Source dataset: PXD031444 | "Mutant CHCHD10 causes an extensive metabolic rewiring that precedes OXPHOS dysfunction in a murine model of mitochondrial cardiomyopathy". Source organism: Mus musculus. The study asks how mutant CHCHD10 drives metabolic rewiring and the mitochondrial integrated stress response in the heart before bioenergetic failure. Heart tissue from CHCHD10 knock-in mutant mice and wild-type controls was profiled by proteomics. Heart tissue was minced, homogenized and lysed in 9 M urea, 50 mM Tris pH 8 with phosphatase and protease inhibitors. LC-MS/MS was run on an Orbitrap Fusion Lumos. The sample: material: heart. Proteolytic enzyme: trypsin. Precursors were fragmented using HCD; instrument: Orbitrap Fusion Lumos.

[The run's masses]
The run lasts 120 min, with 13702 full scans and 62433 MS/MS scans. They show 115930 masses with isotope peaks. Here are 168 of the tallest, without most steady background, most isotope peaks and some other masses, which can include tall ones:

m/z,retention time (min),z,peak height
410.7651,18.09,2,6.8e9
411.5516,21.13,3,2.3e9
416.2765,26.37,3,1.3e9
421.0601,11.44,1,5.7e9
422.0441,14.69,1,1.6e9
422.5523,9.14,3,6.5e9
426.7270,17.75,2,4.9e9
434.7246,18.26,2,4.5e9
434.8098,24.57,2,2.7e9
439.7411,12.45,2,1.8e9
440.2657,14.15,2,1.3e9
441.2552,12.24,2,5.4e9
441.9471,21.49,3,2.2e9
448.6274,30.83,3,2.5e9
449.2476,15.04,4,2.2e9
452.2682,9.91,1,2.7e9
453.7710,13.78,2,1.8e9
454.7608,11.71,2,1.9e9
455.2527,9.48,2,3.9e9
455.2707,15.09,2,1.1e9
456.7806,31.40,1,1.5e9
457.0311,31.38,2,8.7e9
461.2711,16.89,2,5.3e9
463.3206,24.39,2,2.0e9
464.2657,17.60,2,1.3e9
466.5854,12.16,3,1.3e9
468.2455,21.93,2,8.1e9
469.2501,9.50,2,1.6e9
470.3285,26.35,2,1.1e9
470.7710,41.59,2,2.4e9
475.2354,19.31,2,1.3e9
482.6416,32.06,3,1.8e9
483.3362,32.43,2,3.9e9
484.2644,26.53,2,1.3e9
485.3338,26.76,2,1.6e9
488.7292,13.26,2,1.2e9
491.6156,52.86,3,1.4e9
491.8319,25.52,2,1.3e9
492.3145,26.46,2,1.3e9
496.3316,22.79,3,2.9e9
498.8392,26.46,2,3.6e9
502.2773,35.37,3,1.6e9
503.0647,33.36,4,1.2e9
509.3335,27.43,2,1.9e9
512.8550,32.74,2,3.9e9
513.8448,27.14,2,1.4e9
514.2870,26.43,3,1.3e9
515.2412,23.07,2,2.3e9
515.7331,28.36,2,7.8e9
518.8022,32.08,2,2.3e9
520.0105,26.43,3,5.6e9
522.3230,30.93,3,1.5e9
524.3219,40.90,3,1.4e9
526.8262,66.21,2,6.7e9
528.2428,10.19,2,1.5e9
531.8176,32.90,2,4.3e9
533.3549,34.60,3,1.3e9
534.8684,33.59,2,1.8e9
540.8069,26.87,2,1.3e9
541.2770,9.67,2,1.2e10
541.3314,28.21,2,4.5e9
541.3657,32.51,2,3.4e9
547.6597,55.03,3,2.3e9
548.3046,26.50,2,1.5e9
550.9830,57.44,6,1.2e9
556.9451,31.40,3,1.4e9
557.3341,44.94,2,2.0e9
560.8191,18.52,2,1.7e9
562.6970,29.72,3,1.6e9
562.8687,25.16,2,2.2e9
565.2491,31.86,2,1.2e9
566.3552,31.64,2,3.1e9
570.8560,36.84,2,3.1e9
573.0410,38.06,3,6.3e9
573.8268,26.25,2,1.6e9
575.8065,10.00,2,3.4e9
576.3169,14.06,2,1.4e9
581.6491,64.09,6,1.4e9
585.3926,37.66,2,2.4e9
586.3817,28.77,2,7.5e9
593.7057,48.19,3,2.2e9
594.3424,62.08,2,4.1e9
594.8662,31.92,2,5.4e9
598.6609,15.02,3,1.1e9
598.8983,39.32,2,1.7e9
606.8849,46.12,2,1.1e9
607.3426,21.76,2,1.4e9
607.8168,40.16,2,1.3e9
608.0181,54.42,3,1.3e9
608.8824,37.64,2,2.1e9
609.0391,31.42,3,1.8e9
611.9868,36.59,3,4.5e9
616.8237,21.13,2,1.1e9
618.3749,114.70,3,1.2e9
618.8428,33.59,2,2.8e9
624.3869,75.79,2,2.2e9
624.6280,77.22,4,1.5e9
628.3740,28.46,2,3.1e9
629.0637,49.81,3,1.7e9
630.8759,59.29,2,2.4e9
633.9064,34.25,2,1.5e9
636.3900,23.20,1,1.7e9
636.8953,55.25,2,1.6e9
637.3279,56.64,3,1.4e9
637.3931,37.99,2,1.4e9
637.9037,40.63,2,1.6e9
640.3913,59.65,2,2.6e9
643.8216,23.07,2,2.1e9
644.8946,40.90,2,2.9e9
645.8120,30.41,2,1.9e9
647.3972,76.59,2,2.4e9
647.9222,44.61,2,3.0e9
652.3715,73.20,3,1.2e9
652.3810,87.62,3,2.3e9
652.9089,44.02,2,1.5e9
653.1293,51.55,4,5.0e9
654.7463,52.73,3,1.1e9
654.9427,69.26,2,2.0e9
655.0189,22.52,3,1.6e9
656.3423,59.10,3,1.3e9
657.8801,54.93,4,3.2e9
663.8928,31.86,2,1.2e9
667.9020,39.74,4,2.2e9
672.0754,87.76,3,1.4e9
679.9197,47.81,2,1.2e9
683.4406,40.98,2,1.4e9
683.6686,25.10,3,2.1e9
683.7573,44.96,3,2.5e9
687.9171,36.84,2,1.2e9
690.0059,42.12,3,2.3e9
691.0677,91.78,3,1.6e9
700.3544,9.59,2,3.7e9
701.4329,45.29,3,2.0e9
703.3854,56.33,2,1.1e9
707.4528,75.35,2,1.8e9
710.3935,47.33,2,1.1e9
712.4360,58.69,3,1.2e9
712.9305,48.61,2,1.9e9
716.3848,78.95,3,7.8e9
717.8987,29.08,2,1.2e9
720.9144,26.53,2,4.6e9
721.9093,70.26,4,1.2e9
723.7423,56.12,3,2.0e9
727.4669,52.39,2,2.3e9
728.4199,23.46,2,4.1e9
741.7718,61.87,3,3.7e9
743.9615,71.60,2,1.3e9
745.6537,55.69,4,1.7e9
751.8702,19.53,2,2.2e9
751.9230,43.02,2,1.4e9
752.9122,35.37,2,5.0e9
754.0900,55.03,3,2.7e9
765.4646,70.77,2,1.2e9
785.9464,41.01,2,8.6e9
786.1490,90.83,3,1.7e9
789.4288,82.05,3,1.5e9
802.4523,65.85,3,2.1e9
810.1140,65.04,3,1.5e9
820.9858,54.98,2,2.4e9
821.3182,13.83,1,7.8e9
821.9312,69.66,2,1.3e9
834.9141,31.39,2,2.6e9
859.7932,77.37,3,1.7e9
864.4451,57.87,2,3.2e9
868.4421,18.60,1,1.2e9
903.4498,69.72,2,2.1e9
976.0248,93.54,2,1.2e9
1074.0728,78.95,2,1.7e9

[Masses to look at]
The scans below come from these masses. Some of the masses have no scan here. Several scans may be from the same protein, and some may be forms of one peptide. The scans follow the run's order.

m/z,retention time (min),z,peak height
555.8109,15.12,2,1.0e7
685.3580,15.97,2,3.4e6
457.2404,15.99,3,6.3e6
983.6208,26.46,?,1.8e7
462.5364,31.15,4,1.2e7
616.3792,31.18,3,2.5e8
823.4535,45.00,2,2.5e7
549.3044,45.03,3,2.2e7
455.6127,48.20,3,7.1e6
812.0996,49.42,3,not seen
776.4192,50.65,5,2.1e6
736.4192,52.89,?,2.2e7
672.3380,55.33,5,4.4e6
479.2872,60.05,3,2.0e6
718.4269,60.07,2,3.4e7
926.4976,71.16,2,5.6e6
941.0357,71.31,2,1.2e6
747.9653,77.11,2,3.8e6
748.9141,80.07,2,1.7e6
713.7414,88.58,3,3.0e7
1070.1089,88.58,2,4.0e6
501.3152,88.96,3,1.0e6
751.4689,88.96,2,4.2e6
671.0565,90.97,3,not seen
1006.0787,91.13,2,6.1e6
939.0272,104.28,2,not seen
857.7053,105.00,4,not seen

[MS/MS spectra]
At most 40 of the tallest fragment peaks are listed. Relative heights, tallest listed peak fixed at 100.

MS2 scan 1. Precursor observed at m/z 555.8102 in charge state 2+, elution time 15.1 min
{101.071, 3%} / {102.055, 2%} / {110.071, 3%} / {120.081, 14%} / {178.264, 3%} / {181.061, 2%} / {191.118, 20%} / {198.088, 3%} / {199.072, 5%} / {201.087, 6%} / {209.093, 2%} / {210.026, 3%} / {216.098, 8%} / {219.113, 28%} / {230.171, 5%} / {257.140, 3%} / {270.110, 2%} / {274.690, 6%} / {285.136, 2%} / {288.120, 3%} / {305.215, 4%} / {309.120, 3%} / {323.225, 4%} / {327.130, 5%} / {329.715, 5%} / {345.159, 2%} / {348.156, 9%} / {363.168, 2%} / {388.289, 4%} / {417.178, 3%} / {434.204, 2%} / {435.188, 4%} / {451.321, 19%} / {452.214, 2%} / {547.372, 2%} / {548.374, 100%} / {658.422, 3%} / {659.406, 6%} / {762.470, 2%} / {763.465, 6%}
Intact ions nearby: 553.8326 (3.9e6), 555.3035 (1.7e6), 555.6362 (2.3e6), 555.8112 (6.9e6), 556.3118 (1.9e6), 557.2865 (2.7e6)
ID: FAESQPK[+304.2071]
Confidence: confident, 98%
Interpreted peaks: 101.071 imm(Q), 102.055 imm(E), 120.081 imm(F), 191.118 a2, 198.088 int(SQ-H2O), 201.087 int(AE), 216.098 int(SQ), 219.113 b2, 270.110 int(AES-H2O), 288.120 int(AES), 305.215 cleaved tag, 348.156 b3, 417.178 b4-H2O, 435.188 b4, 451.321 y1, 548.374 y2, 658.422 y3-H2O, 659.406 y3-NH3, 763.465 y4

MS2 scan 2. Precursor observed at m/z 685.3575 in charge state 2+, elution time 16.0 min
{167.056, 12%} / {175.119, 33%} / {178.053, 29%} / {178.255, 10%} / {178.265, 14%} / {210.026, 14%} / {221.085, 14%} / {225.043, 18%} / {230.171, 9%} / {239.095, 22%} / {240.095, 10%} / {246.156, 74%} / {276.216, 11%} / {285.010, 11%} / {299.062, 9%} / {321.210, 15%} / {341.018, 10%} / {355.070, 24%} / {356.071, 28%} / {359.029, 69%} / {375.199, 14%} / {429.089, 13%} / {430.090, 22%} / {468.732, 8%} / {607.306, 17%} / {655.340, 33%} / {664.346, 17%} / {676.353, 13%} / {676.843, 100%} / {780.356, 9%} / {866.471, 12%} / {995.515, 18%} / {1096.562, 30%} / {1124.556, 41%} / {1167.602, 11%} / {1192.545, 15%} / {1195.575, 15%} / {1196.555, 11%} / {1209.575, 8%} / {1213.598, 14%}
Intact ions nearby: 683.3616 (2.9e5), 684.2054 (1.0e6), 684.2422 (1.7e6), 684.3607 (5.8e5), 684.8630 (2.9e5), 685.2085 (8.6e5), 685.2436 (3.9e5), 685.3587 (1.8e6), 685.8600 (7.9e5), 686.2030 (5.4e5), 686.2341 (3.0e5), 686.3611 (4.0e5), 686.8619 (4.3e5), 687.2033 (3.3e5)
ID: [+304.2071]-ERFEEEAR
Confidence: confident, 99%
Interpreted peaks: 175.119 y1, 246.156 y2, 375.199 y3, 468.732 y7++, 676.353 prec-H2O++, 676.843 prec-NH3++, 780.356 y6, 866.471 b4, 995.515 b5, 1096.562 a6, 1124.556 b6

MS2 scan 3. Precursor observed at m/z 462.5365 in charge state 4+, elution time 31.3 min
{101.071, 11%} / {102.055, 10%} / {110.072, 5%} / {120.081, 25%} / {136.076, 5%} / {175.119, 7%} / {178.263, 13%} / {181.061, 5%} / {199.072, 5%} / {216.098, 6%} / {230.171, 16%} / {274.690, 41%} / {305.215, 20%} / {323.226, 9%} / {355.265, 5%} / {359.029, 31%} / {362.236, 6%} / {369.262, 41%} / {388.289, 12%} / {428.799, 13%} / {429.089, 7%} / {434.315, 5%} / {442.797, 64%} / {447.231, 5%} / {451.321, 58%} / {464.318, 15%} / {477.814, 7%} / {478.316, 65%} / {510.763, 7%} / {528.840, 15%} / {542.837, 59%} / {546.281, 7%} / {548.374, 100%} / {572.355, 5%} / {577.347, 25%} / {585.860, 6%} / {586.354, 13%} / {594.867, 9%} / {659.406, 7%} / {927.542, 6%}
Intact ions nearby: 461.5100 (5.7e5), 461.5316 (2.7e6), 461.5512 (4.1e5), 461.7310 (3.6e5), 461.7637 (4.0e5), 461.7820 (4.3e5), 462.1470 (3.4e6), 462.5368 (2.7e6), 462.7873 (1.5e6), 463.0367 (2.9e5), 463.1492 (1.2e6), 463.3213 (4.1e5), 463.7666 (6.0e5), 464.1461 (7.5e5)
ID: [+304.2071]-K[+304.2071]FAESQPK[+304.2071]
Confidence: confident, 99%
Interpreted peaks: 101.071 imm(Q), 102.055 imm(E), 120.081 imm(F), 216.098 int(SQ), 274.690 y2++, 305.215 cleaved tag, 369.262 b1++, 442.797 b2++, 451.321 y1, 478.316 b3++, 542.837 b4++, 548.374 y2, 577.347 b5-H2O++, 586.354 b5++, 659.406 y3-NH3

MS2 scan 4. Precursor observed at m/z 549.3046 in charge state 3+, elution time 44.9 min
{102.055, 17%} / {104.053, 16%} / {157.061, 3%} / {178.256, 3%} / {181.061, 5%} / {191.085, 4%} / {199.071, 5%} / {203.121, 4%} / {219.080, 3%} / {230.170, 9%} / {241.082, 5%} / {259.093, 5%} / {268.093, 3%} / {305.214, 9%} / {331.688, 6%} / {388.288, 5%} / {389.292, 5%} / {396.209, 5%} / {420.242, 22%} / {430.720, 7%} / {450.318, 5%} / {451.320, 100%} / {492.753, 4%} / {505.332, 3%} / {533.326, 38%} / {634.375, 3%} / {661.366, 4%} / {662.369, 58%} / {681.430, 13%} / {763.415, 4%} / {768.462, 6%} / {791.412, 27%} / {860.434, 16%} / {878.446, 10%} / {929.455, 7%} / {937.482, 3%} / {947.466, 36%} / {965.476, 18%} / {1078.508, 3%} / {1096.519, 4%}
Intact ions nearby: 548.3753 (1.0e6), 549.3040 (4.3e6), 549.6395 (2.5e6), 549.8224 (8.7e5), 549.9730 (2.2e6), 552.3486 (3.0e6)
ID: [+304.2071]-DIEESSMVK[+304.2071]
Confidence: confident, 99%
Interpreted peaks: 102.055 imm(E), 104.053 imm(M), 191.085 int(SM-CO), 219.080 int(SM), 241.082 int(EE-H2O), 259.093 int(EE), 305.214 cleaved tag, 420.242 b1, 451.320 y1, 505.332 a2, 533.326 b2, 634.375 a3, 662.369 b3, 681.430 y3, 763.415 a4, 768.462 y4, 791.412 b4, 860.434 b5-H2O, 878.446 b5, 937.482 a6, 947.466 b6-H2O, 965.476 b6, 1078.508 b7-H2O, 1096.519 b7

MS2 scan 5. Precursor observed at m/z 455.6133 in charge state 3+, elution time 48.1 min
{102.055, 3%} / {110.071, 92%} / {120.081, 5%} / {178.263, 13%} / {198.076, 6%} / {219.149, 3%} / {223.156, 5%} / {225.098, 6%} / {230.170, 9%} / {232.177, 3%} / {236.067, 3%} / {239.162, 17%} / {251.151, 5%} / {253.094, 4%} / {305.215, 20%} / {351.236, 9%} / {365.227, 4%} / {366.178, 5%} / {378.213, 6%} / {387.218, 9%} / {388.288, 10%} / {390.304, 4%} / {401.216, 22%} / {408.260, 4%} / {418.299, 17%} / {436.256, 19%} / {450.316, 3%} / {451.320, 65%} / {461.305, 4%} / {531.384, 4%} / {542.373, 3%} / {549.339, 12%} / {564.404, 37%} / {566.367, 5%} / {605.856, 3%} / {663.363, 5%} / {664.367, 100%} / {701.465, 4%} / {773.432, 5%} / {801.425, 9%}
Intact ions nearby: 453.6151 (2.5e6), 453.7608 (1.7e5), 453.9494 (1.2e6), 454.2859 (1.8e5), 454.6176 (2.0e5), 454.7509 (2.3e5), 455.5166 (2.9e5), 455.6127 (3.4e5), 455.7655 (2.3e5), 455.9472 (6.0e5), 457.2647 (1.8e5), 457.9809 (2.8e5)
ID: no reliable match

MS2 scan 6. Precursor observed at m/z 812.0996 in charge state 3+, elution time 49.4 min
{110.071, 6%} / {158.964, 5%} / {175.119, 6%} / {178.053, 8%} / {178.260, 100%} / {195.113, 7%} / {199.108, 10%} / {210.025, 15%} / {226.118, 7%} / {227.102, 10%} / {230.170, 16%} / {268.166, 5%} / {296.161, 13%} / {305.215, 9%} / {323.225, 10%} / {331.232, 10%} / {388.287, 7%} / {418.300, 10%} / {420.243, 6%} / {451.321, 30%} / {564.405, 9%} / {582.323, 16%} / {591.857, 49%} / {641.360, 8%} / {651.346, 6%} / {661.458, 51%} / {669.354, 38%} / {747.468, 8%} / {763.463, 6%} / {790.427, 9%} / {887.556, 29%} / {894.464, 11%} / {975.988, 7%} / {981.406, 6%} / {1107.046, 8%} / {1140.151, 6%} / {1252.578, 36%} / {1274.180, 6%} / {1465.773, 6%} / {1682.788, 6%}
ID: [+304.2071]-GGYSPQEGGDPPTPEPLK[+304.2071]
Confidence: probable, 90%
Interpreted peaks: 195.113 int(PP), 199.108 int(PT), 226.118 int(PQ), 227.102 int(PE), 296.161 int(PPT), 305.215 cleaved tag, 331.232 y3++, 451.321 y1, 564.405 y2, 582.323 b3, 591.857 y8++, 641.360 a4, 651.346 b4-H2O, 661.458 y3, 669.354 b4, 887.556 y5, 894.464 b6, 1252.578 b10

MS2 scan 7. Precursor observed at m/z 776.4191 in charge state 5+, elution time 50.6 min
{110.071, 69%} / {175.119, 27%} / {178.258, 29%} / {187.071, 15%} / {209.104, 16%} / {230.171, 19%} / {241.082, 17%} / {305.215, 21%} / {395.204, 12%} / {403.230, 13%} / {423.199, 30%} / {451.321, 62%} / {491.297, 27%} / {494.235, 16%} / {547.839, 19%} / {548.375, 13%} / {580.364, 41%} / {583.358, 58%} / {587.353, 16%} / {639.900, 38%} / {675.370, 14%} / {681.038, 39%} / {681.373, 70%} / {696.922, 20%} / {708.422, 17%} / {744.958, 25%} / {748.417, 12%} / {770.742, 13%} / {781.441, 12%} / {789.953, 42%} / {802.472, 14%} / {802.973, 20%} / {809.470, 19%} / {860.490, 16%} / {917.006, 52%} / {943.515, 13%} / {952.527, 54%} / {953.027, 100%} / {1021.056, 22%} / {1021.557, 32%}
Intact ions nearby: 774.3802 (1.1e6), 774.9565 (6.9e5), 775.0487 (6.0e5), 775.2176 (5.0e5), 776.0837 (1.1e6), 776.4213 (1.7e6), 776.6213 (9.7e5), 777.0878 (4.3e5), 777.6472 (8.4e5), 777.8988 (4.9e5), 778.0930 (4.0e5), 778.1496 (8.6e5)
ID: [+304.2071]-K[+304.2071]EDIAINGEVEGK[+304.2071]EEEEQETQEK[+304.2071]
Confidence: probable, 90%
Interpreted peaks: 305.215 cleaved tag, 451.321 y1, 491.297 b3++, 547.839 b4++, 580.364 y2, 583.358 b5++, 639.900 b6++, 696.922 b7++, 708.422 y3, 748.417 int(EGK[+304.2071]E), 781.441 b9-NH3++, 789.953 b9++, 809.470 y4

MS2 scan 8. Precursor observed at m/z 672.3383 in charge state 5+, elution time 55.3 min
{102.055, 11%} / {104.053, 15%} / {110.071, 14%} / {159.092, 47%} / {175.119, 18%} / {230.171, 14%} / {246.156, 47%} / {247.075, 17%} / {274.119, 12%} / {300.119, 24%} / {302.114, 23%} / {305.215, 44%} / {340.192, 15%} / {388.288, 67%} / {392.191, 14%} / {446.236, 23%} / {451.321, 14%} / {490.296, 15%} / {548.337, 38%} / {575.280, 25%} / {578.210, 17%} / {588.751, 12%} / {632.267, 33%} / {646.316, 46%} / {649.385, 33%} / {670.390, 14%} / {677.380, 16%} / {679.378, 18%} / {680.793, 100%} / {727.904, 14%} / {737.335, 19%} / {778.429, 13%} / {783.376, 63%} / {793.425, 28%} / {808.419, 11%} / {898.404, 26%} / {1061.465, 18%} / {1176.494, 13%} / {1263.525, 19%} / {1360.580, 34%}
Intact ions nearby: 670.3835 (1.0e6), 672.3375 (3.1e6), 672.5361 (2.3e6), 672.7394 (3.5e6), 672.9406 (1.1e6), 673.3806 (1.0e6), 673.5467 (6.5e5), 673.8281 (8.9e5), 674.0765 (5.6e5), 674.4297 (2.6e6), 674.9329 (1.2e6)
ID: MDK[+304.2071]EETK[+304.2071]DWILPSDYDHAEAEAR
Confidence: confident, 99%
Interpreted peaks: 102.055 imm(E), 104.053 imm(M), 110.071 imm(H), 159.092 imm(W), 175.119 y1, 246.156 y2, 247.075 b2, 274.119 int(DW-CO), 300.119 int(PSD), 302.114 int(DW), 305.215 cleaved tag, 340.192 b3++, 392.191 y7++, 446.236 y4, 548.337 int(DK[+304.2071]), 575.280 y5, 578.210 int(PSDYD), 588.751 y10++, 632.267 y11++, 646.316 y6, 649.385 int(TK[+304.2071]D), 677.380 int(DK[+304.2071]E), 679.378 b3, 680.793 y12++, 737.335 y13++, 778.429 int(ETK[+304.2071]D), 783.376 y7, 793.425 b8++, 808.419 b4, 898.404 y8, 1061.465 y9, 1176.494 y10, 1263.525 y11, 1360.580 y12

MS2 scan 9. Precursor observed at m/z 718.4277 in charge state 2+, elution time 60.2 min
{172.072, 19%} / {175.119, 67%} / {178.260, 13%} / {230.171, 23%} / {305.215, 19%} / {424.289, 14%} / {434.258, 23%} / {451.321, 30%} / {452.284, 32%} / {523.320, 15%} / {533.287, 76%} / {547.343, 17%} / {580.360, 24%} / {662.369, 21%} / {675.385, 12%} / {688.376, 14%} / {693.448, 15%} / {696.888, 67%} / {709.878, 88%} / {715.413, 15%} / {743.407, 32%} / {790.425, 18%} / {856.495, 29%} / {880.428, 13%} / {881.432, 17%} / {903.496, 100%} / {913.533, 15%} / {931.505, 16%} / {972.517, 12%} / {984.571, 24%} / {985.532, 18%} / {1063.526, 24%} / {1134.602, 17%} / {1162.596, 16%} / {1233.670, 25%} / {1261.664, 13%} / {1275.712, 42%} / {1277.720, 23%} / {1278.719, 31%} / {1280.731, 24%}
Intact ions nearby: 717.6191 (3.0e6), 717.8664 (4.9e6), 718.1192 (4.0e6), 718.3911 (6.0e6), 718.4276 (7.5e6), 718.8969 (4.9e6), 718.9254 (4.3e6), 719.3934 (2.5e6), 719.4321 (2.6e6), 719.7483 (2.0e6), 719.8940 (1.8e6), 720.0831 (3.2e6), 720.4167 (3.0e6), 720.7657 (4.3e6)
ID: [+304.2071]-FAGYIEK[+304.2071]
Confidence: confident, 99%
Interpreted peaks: 305.215 cleaved tag, 424.289 a1, 451.321 y1, 452.284 b1, 523.320 b2, 580.360 y2, 693.448 y3, 715.413 a4, 743.407 b4, 856.495 b5, 913.533 y5, 984.571 y6, 985.532 b6

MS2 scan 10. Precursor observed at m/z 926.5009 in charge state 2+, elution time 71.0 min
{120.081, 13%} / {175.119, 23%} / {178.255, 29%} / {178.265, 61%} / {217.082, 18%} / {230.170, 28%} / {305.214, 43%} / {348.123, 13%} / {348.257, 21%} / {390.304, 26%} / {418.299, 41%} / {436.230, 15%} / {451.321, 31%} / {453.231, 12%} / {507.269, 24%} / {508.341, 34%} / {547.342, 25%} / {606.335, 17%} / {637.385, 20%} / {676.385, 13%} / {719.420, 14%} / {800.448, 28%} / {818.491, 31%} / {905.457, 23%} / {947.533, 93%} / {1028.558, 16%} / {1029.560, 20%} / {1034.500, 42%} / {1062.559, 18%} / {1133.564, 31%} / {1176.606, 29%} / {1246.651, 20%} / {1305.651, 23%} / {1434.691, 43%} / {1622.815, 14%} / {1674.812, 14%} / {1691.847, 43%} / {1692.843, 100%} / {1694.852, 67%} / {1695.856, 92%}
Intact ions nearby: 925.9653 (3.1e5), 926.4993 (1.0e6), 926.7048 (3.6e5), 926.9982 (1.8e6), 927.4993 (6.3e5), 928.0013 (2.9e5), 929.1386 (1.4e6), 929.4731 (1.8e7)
ID: [+304.2071]-IEENDEVLVAGFGR
Confidence: probable, 90%
Interpreted peaks: 120.081 imm(F), 175.119 y1, 305.214 cleaved tag, 390.304 a1, 418.299 b1, 436.230 y4, 507.269 y5, 547.342 b2, 606.335 y6, 676.385 b3, 719.420 y7, 818.491 y8, 905.457 b5, 947.533 y9, 1034.500 b6, 1062.559 y10, 1133.564 b7, 1176.606 y11, 1246.651 b8, 1305.651 y12, 1434.691 y13

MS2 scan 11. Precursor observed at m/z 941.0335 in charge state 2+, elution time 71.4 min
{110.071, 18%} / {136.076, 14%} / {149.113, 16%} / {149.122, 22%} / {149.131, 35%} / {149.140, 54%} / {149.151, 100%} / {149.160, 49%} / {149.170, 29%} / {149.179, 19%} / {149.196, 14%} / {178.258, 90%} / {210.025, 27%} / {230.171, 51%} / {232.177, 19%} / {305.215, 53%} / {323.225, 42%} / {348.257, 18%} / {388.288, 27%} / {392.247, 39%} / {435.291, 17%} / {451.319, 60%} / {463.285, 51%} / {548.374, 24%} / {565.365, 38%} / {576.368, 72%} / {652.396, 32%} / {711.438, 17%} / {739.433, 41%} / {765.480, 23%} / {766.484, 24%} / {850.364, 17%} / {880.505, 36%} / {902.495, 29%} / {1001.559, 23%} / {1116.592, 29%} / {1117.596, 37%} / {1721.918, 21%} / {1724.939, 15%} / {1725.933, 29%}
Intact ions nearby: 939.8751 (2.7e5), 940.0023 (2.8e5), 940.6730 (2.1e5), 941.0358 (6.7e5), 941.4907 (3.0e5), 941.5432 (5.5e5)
ID: [+304.2071]-SALYYVDLSGGK[+304.2071]
Confidence: confident, 99%
Interpreted peaks: 136.076 imm(Y), 305.215 cleaved tag, 392.247 b1, 435.291 a2, 451.319 y1, 463.285 b2, 548.374 a3, 565.365 y3, 576.368 b3, 652.396 y4, 711.438 a4, 739.433 b4, 765.480 y5, 880.505 y6, 902.495 b5, 1001.559 b6, 1116.592 b7, 1117.596 b7 M+1

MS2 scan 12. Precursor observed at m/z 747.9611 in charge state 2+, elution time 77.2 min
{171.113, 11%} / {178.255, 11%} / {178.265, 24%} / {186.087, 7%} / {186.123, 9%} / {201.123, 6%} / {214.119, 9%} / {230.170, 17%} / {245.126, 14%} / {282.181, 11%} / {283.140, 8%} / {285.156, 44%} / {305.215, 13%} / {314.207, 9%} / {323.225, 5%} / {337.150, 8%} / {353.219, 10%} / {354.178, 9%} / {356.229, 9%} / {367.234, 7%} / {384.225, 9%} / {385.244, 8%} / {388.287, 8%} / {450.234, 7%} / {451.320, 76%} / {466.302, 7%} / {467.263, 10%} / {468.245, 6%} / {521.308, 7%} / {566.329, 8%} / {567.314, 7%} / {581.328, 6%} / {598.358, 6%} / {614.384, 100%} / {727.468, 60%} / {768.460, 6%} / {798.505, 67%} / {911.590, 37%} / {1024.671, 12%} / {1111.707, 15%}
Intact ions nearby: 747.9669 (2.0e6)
ID: VANVSLLALYK[+304.2071]
Confidence: probable, 90%
Interpreted peaks: 171.113 b2, 186.087 int(AN), 186.123 int(NV-CO), 201.123 int(SL), 214.119 int(NV), 285.156 b3, 305.215 cleaved tag, 314.207 int(SLL), 356.229 a4, 384.225 b4, 385.244 int(SLLA), 451.320 y1, 566.329 b6-H2O, 567.314 b6-NH3, 614.384 y2, 727.468 y3, 768.460 b8, 798.505 y4, 911.590 y5, 1024.671 y6, 1111.707 y7

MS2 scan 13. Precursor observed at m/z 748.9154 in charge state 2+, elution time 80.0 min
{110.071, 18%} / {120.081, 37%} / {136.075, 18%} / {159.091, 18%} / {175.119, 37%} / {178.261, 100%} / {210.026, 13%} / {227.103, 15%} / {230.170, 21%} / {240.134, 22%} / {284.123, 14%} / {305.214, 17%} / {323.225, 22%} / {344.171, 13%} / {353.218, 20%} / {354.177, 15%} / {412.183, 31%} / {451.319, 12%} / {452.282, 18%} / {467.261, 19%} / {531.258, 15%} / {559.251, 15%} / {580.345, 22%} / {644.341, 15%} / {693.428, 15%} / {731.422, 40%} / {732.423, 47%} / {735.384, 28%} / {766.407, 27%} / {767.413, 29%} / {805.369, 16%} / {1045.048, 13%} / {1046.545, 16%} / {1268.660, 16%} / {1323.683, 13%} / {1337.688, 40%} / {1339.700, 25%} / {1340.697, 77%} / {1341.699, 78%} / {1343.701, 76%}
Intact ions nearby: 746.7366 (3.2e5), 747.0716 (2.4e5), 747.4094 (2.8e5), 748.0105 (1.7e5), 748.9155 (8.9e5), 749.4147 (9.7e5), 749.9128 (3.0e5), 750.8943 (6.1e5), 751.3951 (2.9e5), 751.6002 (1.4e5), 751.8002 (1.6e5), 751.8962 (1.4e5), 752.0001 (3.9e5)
ID: [+304.2071]-FQADVLSAWR
Confidence: probable, 90%
Interpreted peaks: 120.081 imm(F), 159.091 imm(W), 175.119 y1, 305.214 cleaved tag, 344.171 y2-NH3, 452.282 b1, 580.345 b2, 731.422 y6, 766.407 b4

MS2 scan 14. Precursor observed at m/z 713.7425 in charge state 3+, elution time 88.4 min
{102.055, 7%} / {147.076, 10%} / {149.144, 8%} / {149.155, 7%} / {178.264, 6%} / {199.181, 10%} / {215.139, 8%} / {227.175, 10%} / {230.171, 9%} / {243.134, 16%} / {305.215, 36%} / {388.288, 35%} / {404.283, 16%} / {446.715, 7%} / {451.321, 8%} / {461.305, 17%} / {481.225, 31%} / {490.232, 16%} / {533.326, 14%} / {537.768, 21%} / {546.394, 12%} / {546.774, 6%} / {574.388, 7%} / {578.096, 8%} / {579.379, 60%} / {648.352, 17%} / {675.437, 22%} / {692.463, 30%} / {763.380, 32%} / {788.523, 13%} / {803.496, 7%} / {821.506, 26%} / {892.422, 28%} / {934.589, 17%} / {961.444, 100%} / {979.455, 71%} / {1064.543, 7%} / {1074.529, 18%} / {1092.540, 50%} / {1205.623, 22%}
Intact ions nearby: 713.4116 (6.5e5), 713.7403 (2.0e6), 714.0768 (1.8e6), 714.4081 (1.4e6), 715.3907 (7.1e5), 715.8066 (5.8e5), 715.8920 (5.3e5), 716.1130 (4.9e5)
ID: [+304.2071]-VEDDESLLLELK[+304.2071]Q
Confidence: confident, 99%
Interpreted peaks: 102.055 imm(E), 147.076 y1, 199.181 int(LL-CO), 215.139 int(LE-CO), 227.175 int(LL), 243.134 int(LE), 305.215 cleaved tag, 404.283 b1, 533.326 b2, 546.394 int(LK[+304.2071]), 579.379 y2, 648.352 b3, 675.437 y3-NH3, 692.463 y3, 763.380 b4, 788.523 int(LELK[+304.2071]), 803.496 y4-H2O, 821.506 y4, 892.422 b5, 934.589 y5, 961.444 b6-H2O, 979.455 b6, 1064.543 a7, 1074.529 b7-H2O, 1092.540 b7, 1205.623 b8

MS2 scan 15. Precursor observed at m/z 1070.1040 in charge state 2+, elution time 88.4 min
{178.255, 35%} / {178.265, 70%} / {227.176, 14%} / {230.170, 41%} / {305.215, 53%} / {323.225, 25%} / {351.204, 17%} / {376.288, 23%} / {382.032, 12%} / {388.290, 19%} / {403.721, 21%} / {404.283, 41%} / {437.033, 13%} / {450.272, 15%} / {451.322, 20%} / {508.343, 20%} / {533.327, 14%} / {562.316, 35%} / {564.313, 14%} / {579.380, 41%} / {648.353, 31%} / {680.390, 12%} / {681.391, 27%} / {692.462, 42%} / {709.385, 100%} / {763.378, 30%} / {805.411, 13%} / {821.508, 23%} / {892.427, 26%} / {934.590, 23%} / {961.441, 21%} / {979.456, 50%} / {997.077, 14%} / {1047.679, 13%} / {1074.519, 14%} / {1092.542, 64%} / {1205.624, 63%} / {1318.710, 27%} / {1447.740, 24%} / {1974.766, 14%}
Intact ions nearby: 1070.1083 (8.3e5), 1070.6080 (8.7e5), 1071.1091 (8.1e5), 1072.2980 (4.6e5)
Same neutral mass as scan 14, at another charge and at about the same time. The peaks in common include that scan's b5, b6, b7, b8, y2, y3, y4 and y5.
ID: [+304.2071]-VEDDESLLLELK[+304.2071]Q
Confidence: confident, 99%
Interpreted peaks: 227.176 int(LL), 305.215 cleaved tag, 376.288 a1, 404.283 b1, 533.327 b2, 579.380 y2, 648.353 b3, 692.462 y3, 763.378 b4, 821.508 y4, 892.427 b5, 934.590 y5, 961.441 b6-H2O, 979.456 b6, 997.077 b12++, 1047.679 y6, 1092.542 b7, 1205.624 b8, 1318.710 b9, 1447.740 b10

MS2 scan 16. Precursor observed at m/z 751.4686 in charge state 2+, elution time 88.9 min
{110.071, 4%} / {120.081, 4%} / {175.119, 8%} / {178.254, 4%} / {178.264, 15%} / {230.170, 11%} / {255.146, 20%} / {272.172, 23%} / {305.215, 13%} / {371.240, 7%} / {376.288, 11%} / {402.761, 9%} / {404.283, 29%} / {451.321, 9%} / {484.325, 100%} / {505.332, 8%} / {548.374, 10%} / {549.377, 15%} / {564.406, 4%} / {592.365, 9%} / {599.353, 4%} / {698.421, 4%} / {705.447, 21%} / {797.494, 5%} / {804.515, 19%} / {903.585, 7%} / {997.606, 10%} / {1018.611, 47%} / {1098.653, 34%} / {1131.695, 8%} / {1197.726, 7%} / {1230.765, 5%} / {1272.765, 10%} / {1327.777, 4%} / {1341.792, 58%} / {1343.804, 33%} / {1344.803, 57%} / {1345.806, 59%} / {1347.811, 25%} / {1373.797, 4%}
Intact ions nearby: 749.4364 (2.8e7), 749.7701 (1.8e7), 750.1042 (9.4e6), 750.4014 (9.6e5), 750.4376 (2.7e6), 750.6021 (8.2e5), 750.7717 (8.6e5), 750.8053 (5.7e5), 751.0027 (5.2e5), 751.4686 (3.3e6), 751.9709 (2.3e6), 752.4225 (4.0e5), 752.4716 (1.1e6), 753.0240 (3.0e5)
ID: [+304.2071]-VTSLVVDIVPR
Confidence: confident, 99%
Interpreted peaks: 175.119 y1, 255.146 y2-NH3, 272.172 y2, 305.215 cleaved tag, 371.240 y3, 376.288 a1, 404.283 b1, 484.325 y4, 505.332 b2, 592.365 b3, 599.353 y5, 698.421 y6, 705.447 b4, 797.494 y7, 804.515 b5, 903.585 b6, 997.606 y9, 1018.611 b7, 1098.653 y10, 1131.695 b8, 1230.765 b9

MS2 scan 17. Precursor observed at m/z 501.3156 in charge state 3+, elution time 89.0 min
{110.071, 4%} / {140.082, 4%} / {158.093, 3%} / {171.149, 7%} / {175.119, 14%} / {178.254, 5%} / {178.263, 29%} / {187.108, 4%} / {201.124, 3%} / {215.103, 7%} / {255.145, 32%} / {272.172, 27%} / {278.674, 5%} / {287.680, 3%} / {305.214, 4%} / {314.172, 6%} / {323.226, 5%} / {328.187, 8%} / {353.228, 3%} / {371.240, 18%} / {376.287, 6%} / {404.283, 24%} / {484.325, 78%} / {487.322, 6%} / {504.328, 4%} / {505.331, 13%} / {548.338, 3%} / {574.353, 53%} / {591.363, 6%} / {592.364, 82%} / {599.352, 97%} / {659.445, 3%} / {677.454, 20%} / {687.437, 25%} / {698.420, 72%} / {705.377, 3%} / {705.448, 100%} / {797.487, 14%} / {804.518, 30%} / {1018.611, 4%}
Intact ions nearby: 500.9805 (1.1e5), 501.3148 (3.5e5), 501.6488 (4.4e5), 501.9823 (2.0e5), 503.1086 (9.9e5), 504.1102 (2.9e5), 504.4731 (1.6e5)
The same neutral mass as scan 16, at another charge and at about the same time. Recurring here: scan 16's b7, y1, y2, y3, y4, y5, y6 and y7.
ID: [+304.2071]-VTSLVVDIVPR
Confidence: confident, 99%
Interpreted peaks: 158.093 y1-NH3, 175.119 y1, 187.108 int(VD-CO), 201.124 int(SL), 215.103 int(VD), 255.145 y2-NH3, 272.172 y2, 305.214 cleaved tag, 314.172 int(VVD), 328.187 int(VDI), 353.228 y3-H2O, 371.240 y3, 376.287 a1, 404.283 b1, 484.325 y4, 487.322 b2-H2O, 505.331 b2, 574.353 b3-H2O, 592.364 b3, 599.352 y5, 677.454 a4, 687.437 b4-H2O, 698.420 y6, 705.448 b4, 797.487 y7, 804.518 b5, 1018.611 b7

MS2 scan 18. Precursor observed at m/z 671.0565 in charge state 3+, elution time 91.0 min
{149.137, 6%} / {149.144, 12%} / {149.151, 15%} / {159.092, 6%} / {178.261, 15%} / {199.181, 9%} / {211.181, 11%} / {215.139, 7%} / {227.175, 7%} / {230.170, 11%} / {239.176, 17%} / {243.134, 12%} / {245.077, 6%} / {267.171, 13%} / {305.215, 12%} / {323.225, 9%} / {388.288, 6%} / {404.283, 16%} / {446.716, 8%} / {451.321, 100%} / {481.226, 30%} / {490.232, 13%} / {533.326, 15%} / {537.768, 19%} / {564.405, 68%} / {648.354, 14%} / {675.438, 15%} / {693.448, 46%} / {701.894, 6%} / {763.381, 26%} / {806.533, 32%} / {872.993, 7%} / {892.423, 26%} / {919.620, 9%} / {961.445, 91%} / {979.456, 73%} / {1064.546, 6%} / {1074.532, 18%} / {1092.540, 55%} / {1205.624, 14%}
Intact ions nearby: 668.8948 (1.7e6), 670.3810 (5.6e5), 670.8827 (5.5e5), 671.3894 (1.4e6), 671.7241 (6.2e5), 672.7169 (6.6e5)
Relative to scan 15, this peptide measures about 128.05 Da lighter. The peaks in common include scan 15's b1, b2, b3, b4, b5, b6, b7 and b8. Shifted by that mass: scan 15's y3 to 564.405 (y2 here), y4 to 693.448 (y3 here), y5 to 806.533 (y4 here), y6 to 919.620 (y5 here).
ID: [+304.2071]-VEDDESLLLELK[+304.2071]
Confidence: confident, 99%
Interpreted peaks: 199.181 int(LL-CO), 215.139 int(LE-CO), 227.175 int(LL), 243.134 int(LE), 245.077 int(ED), 305.215 cleaved tag, 404.283 b1, 451.321 y1, 533.326 b2, 564.405 y2, 648.354 b3, 675.438 y3-H2O, 693.448 y3, 763.381 b4, 806.533 y4, 892.423 b5, 919.620 y5, 961.445 b6-H2O, 979.456 b6, 1064.546 a7, 1074.532 b7-H2O, 1092.540 b7, 1205.624 b8

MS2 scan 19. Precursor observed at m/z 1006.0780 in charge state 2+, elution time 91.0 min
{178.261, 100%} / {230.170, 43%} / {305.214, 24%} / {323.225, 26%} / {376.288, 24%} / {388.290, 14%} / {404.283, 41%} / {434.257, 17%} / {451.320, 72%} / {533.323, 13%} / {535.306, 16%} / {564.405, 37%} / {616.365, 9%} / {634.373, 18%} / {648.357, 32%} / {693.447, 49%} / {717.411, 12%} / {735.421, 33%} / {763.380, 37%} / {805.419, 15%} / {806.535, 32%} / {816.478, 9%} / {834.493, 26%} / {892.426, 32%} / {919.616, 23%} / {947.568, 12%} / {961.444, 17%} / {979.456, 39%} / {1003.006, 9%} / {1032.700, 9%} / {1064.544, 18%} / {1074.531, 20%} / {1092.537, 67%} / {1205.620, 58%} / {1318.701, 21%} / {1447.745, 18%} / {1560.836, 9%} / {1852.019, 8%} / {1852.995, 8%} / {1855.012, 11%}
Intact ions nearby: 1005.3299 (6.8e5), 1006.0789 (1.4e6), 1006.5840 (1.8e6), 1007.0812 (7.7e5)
Same neutral mass as scan 18, at another charge and at about the same time. The peaks in common include scan 18's b6, b7, b8, y1, y2, y3, y4 and y5.
ID: [+304.2071]-VEDDESLLLELK[+304.2071]
Confidence: confident, 99%
Interpreted peaks: 305.214 cleaved tag, 376.288 a1, 404.283 b1, 451.320 y1, 533.323 b2, 564.405 y2, 648.357 b3, 693.447 y3, 763.380 b4, 806.535 y4, 892.426 b5, 919.616 y5, 961.444 b6-H2O, 979.456 b6, 1032.700 y6, 1064.544 a7, 1074.531 b7-H2O, 1092.537 b7, 1205.620 b8, 1318.701 b9, 1447.745 b10, 1560.836 b11

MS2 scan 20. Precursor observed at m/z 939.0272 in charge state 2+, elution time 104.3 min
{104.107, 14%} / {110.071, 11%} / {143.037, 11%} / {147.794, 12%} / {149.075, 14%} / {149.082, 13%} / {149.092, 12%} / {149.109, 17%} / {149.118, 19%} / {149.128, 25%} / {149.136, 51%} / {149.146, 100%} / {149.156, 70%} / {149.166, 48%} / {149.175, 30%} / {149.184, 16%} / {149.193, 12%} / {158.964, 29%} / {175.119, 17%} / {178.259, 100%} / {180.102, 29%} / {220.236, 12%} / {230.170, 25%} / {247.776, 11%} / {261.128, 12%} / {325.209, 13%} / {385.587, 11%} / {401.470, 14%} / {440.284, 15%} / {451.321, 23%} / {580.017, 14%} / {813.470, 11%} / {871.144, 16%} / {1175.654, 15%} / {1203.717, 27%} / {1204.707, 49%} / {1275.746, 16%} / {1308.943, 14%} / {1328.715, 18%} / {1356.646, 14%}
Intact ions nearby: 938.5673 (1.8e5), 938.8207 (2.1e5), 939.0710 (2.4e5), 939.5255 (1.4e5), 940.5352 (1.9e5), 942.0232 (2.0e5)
ID: no peptide assigned

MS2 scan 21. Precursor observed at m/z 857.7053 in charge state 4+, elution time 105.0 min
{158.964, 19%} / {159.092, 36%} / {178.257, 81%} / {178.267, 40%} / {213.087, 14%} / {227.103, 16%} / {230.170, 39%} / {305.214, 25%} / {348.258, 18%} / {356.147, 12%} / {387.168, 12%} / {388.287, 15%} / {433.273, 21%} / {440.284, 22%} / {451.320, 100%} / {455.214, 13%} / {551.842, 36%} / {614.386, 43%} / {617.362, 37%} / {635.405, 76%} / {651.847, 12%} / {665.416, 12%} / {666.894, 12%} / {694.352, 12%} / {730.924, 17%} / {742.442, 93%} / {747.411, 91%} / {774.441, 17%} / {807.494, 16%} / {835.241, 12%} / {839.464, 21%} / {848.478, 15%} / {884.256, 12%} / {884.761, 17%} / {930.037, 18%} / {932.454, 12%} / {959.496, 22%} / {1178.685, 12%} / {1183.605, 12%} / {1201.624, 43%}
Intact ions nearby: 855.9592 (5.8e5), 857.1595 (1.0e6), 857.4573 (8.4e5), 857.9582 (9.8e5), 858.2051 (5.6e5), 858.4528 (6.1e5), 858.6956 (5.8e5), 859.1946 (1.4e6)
ID: no reliable match

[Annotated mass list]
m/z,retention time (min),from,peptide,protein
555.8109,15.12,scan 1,FAESQPK[+304.2071],Eef1g
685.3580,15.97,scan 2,[+304.2071]-ERFEEEAR,Nefm
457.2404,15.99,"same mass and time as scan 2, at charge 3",[+304.2071]-ERFEEEAR,Nefm
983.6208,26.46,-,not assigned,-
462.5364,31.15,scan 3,[+304.2071]-K[+304.2071]FAESQPK[+304.2071],Eef1g
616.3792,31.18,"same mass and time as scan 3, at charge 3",[+304.2071]-K[+304.2071]FAESQPK[+304.2071],Eef1g
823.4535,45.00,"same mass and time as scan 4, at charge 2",[+304.2071]-DIEESSMVK[+304.2071],Nefm
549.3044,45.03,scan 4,[+304.2071]-DIEESSMVK[+304.2071],Nefm
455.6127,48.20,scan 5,not assigned,-
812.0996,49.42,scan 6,[+304.2071]-GGYSPQEGGDPPTPEPLK[+304.2071],Cavin4
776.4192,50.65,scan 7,[+304.2071]-K[+304.2071]EDIAINGEVEGK[+304.2071]EEEEQETQEK[+304.2071],Nefm
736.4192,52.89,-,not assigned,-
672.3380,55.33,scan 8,MDK[+304.2071]EETK[+304.2071]DWILPSDYDHAEAEAR,Calu
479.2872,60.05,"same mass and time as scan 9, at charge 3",[+304.2071]-FAGYIEK[+304.2071],Nefm
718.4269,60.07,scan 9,[+304.2071]-FAGYIEK[+304.2071],Nefm
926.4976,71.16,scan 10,[+304.2071]-IEENDEVLVAGFGR,Rps23
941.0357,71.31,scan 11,[+304.2071]-SALYYVDLSGGK[+304.2071],Apeh
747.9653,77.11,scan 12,VANVSLLALYK[+304.2071],Rps23
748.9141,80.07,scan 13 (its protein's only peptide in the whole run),[+304.2071]-FQADVLSAWR,Plvap (rests on one peptide)
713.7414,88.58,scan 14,[+304.2071]-VEDDESLLLELK[+304.2071]Q,Cavin4
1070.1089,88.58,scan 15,[+304.2071]-VEDDESLLLELK[+304.2071]Q,Cavin4
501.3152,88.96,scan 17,[+304.2071]-VTSLVVDIVPR,Apeh
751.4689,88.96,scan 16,[+304.2071]-VTSLVVDIVPR,Apeh
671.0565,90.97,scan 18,[+304.2071]-VEDDESLLLELK[+304.2071],Cavin4
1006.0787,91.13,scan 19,[+304.2071]-VEDDESLLLELK[+304.2071],Cavin4
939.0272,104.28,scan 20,not assigned,-
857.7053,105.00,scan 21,not assigned,-

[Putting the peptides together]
- Scans 1 and 3: 2 peptides of Elongation factor 1-gamma (Eef1g, Q9D8N0). These scans cover residues 220-227 of its 437 residues.
- Scans 2, 4, 7 and 9: 4 peptides of Neurofilament medium polypeptide (Nefm, P08553). These scans cover residues 110-116, 185-192, 207-215 and 729-751 of its 848 residues.
- Scans 6, 14, 15, 18 and 19: 3 peptides of Caveolae-associated protein 4 (Cavin4, A2AMM0). These scans cover residues 322-339 and 348-360 of its 362 residues.
- Scans 10 and 12: 2 peptides of Small ribosomal subunit protein uS12 (Rps23, P62267). These scans cover residues 94-107 and 125-135 of its 143 residues.
- Scans 11, 16 and 17: 2 peptides of Acylamino-acid-releasing enzyme (Apeh, Q8R146). These scans cover residues 280-291 and 340-350 of its 732 residues.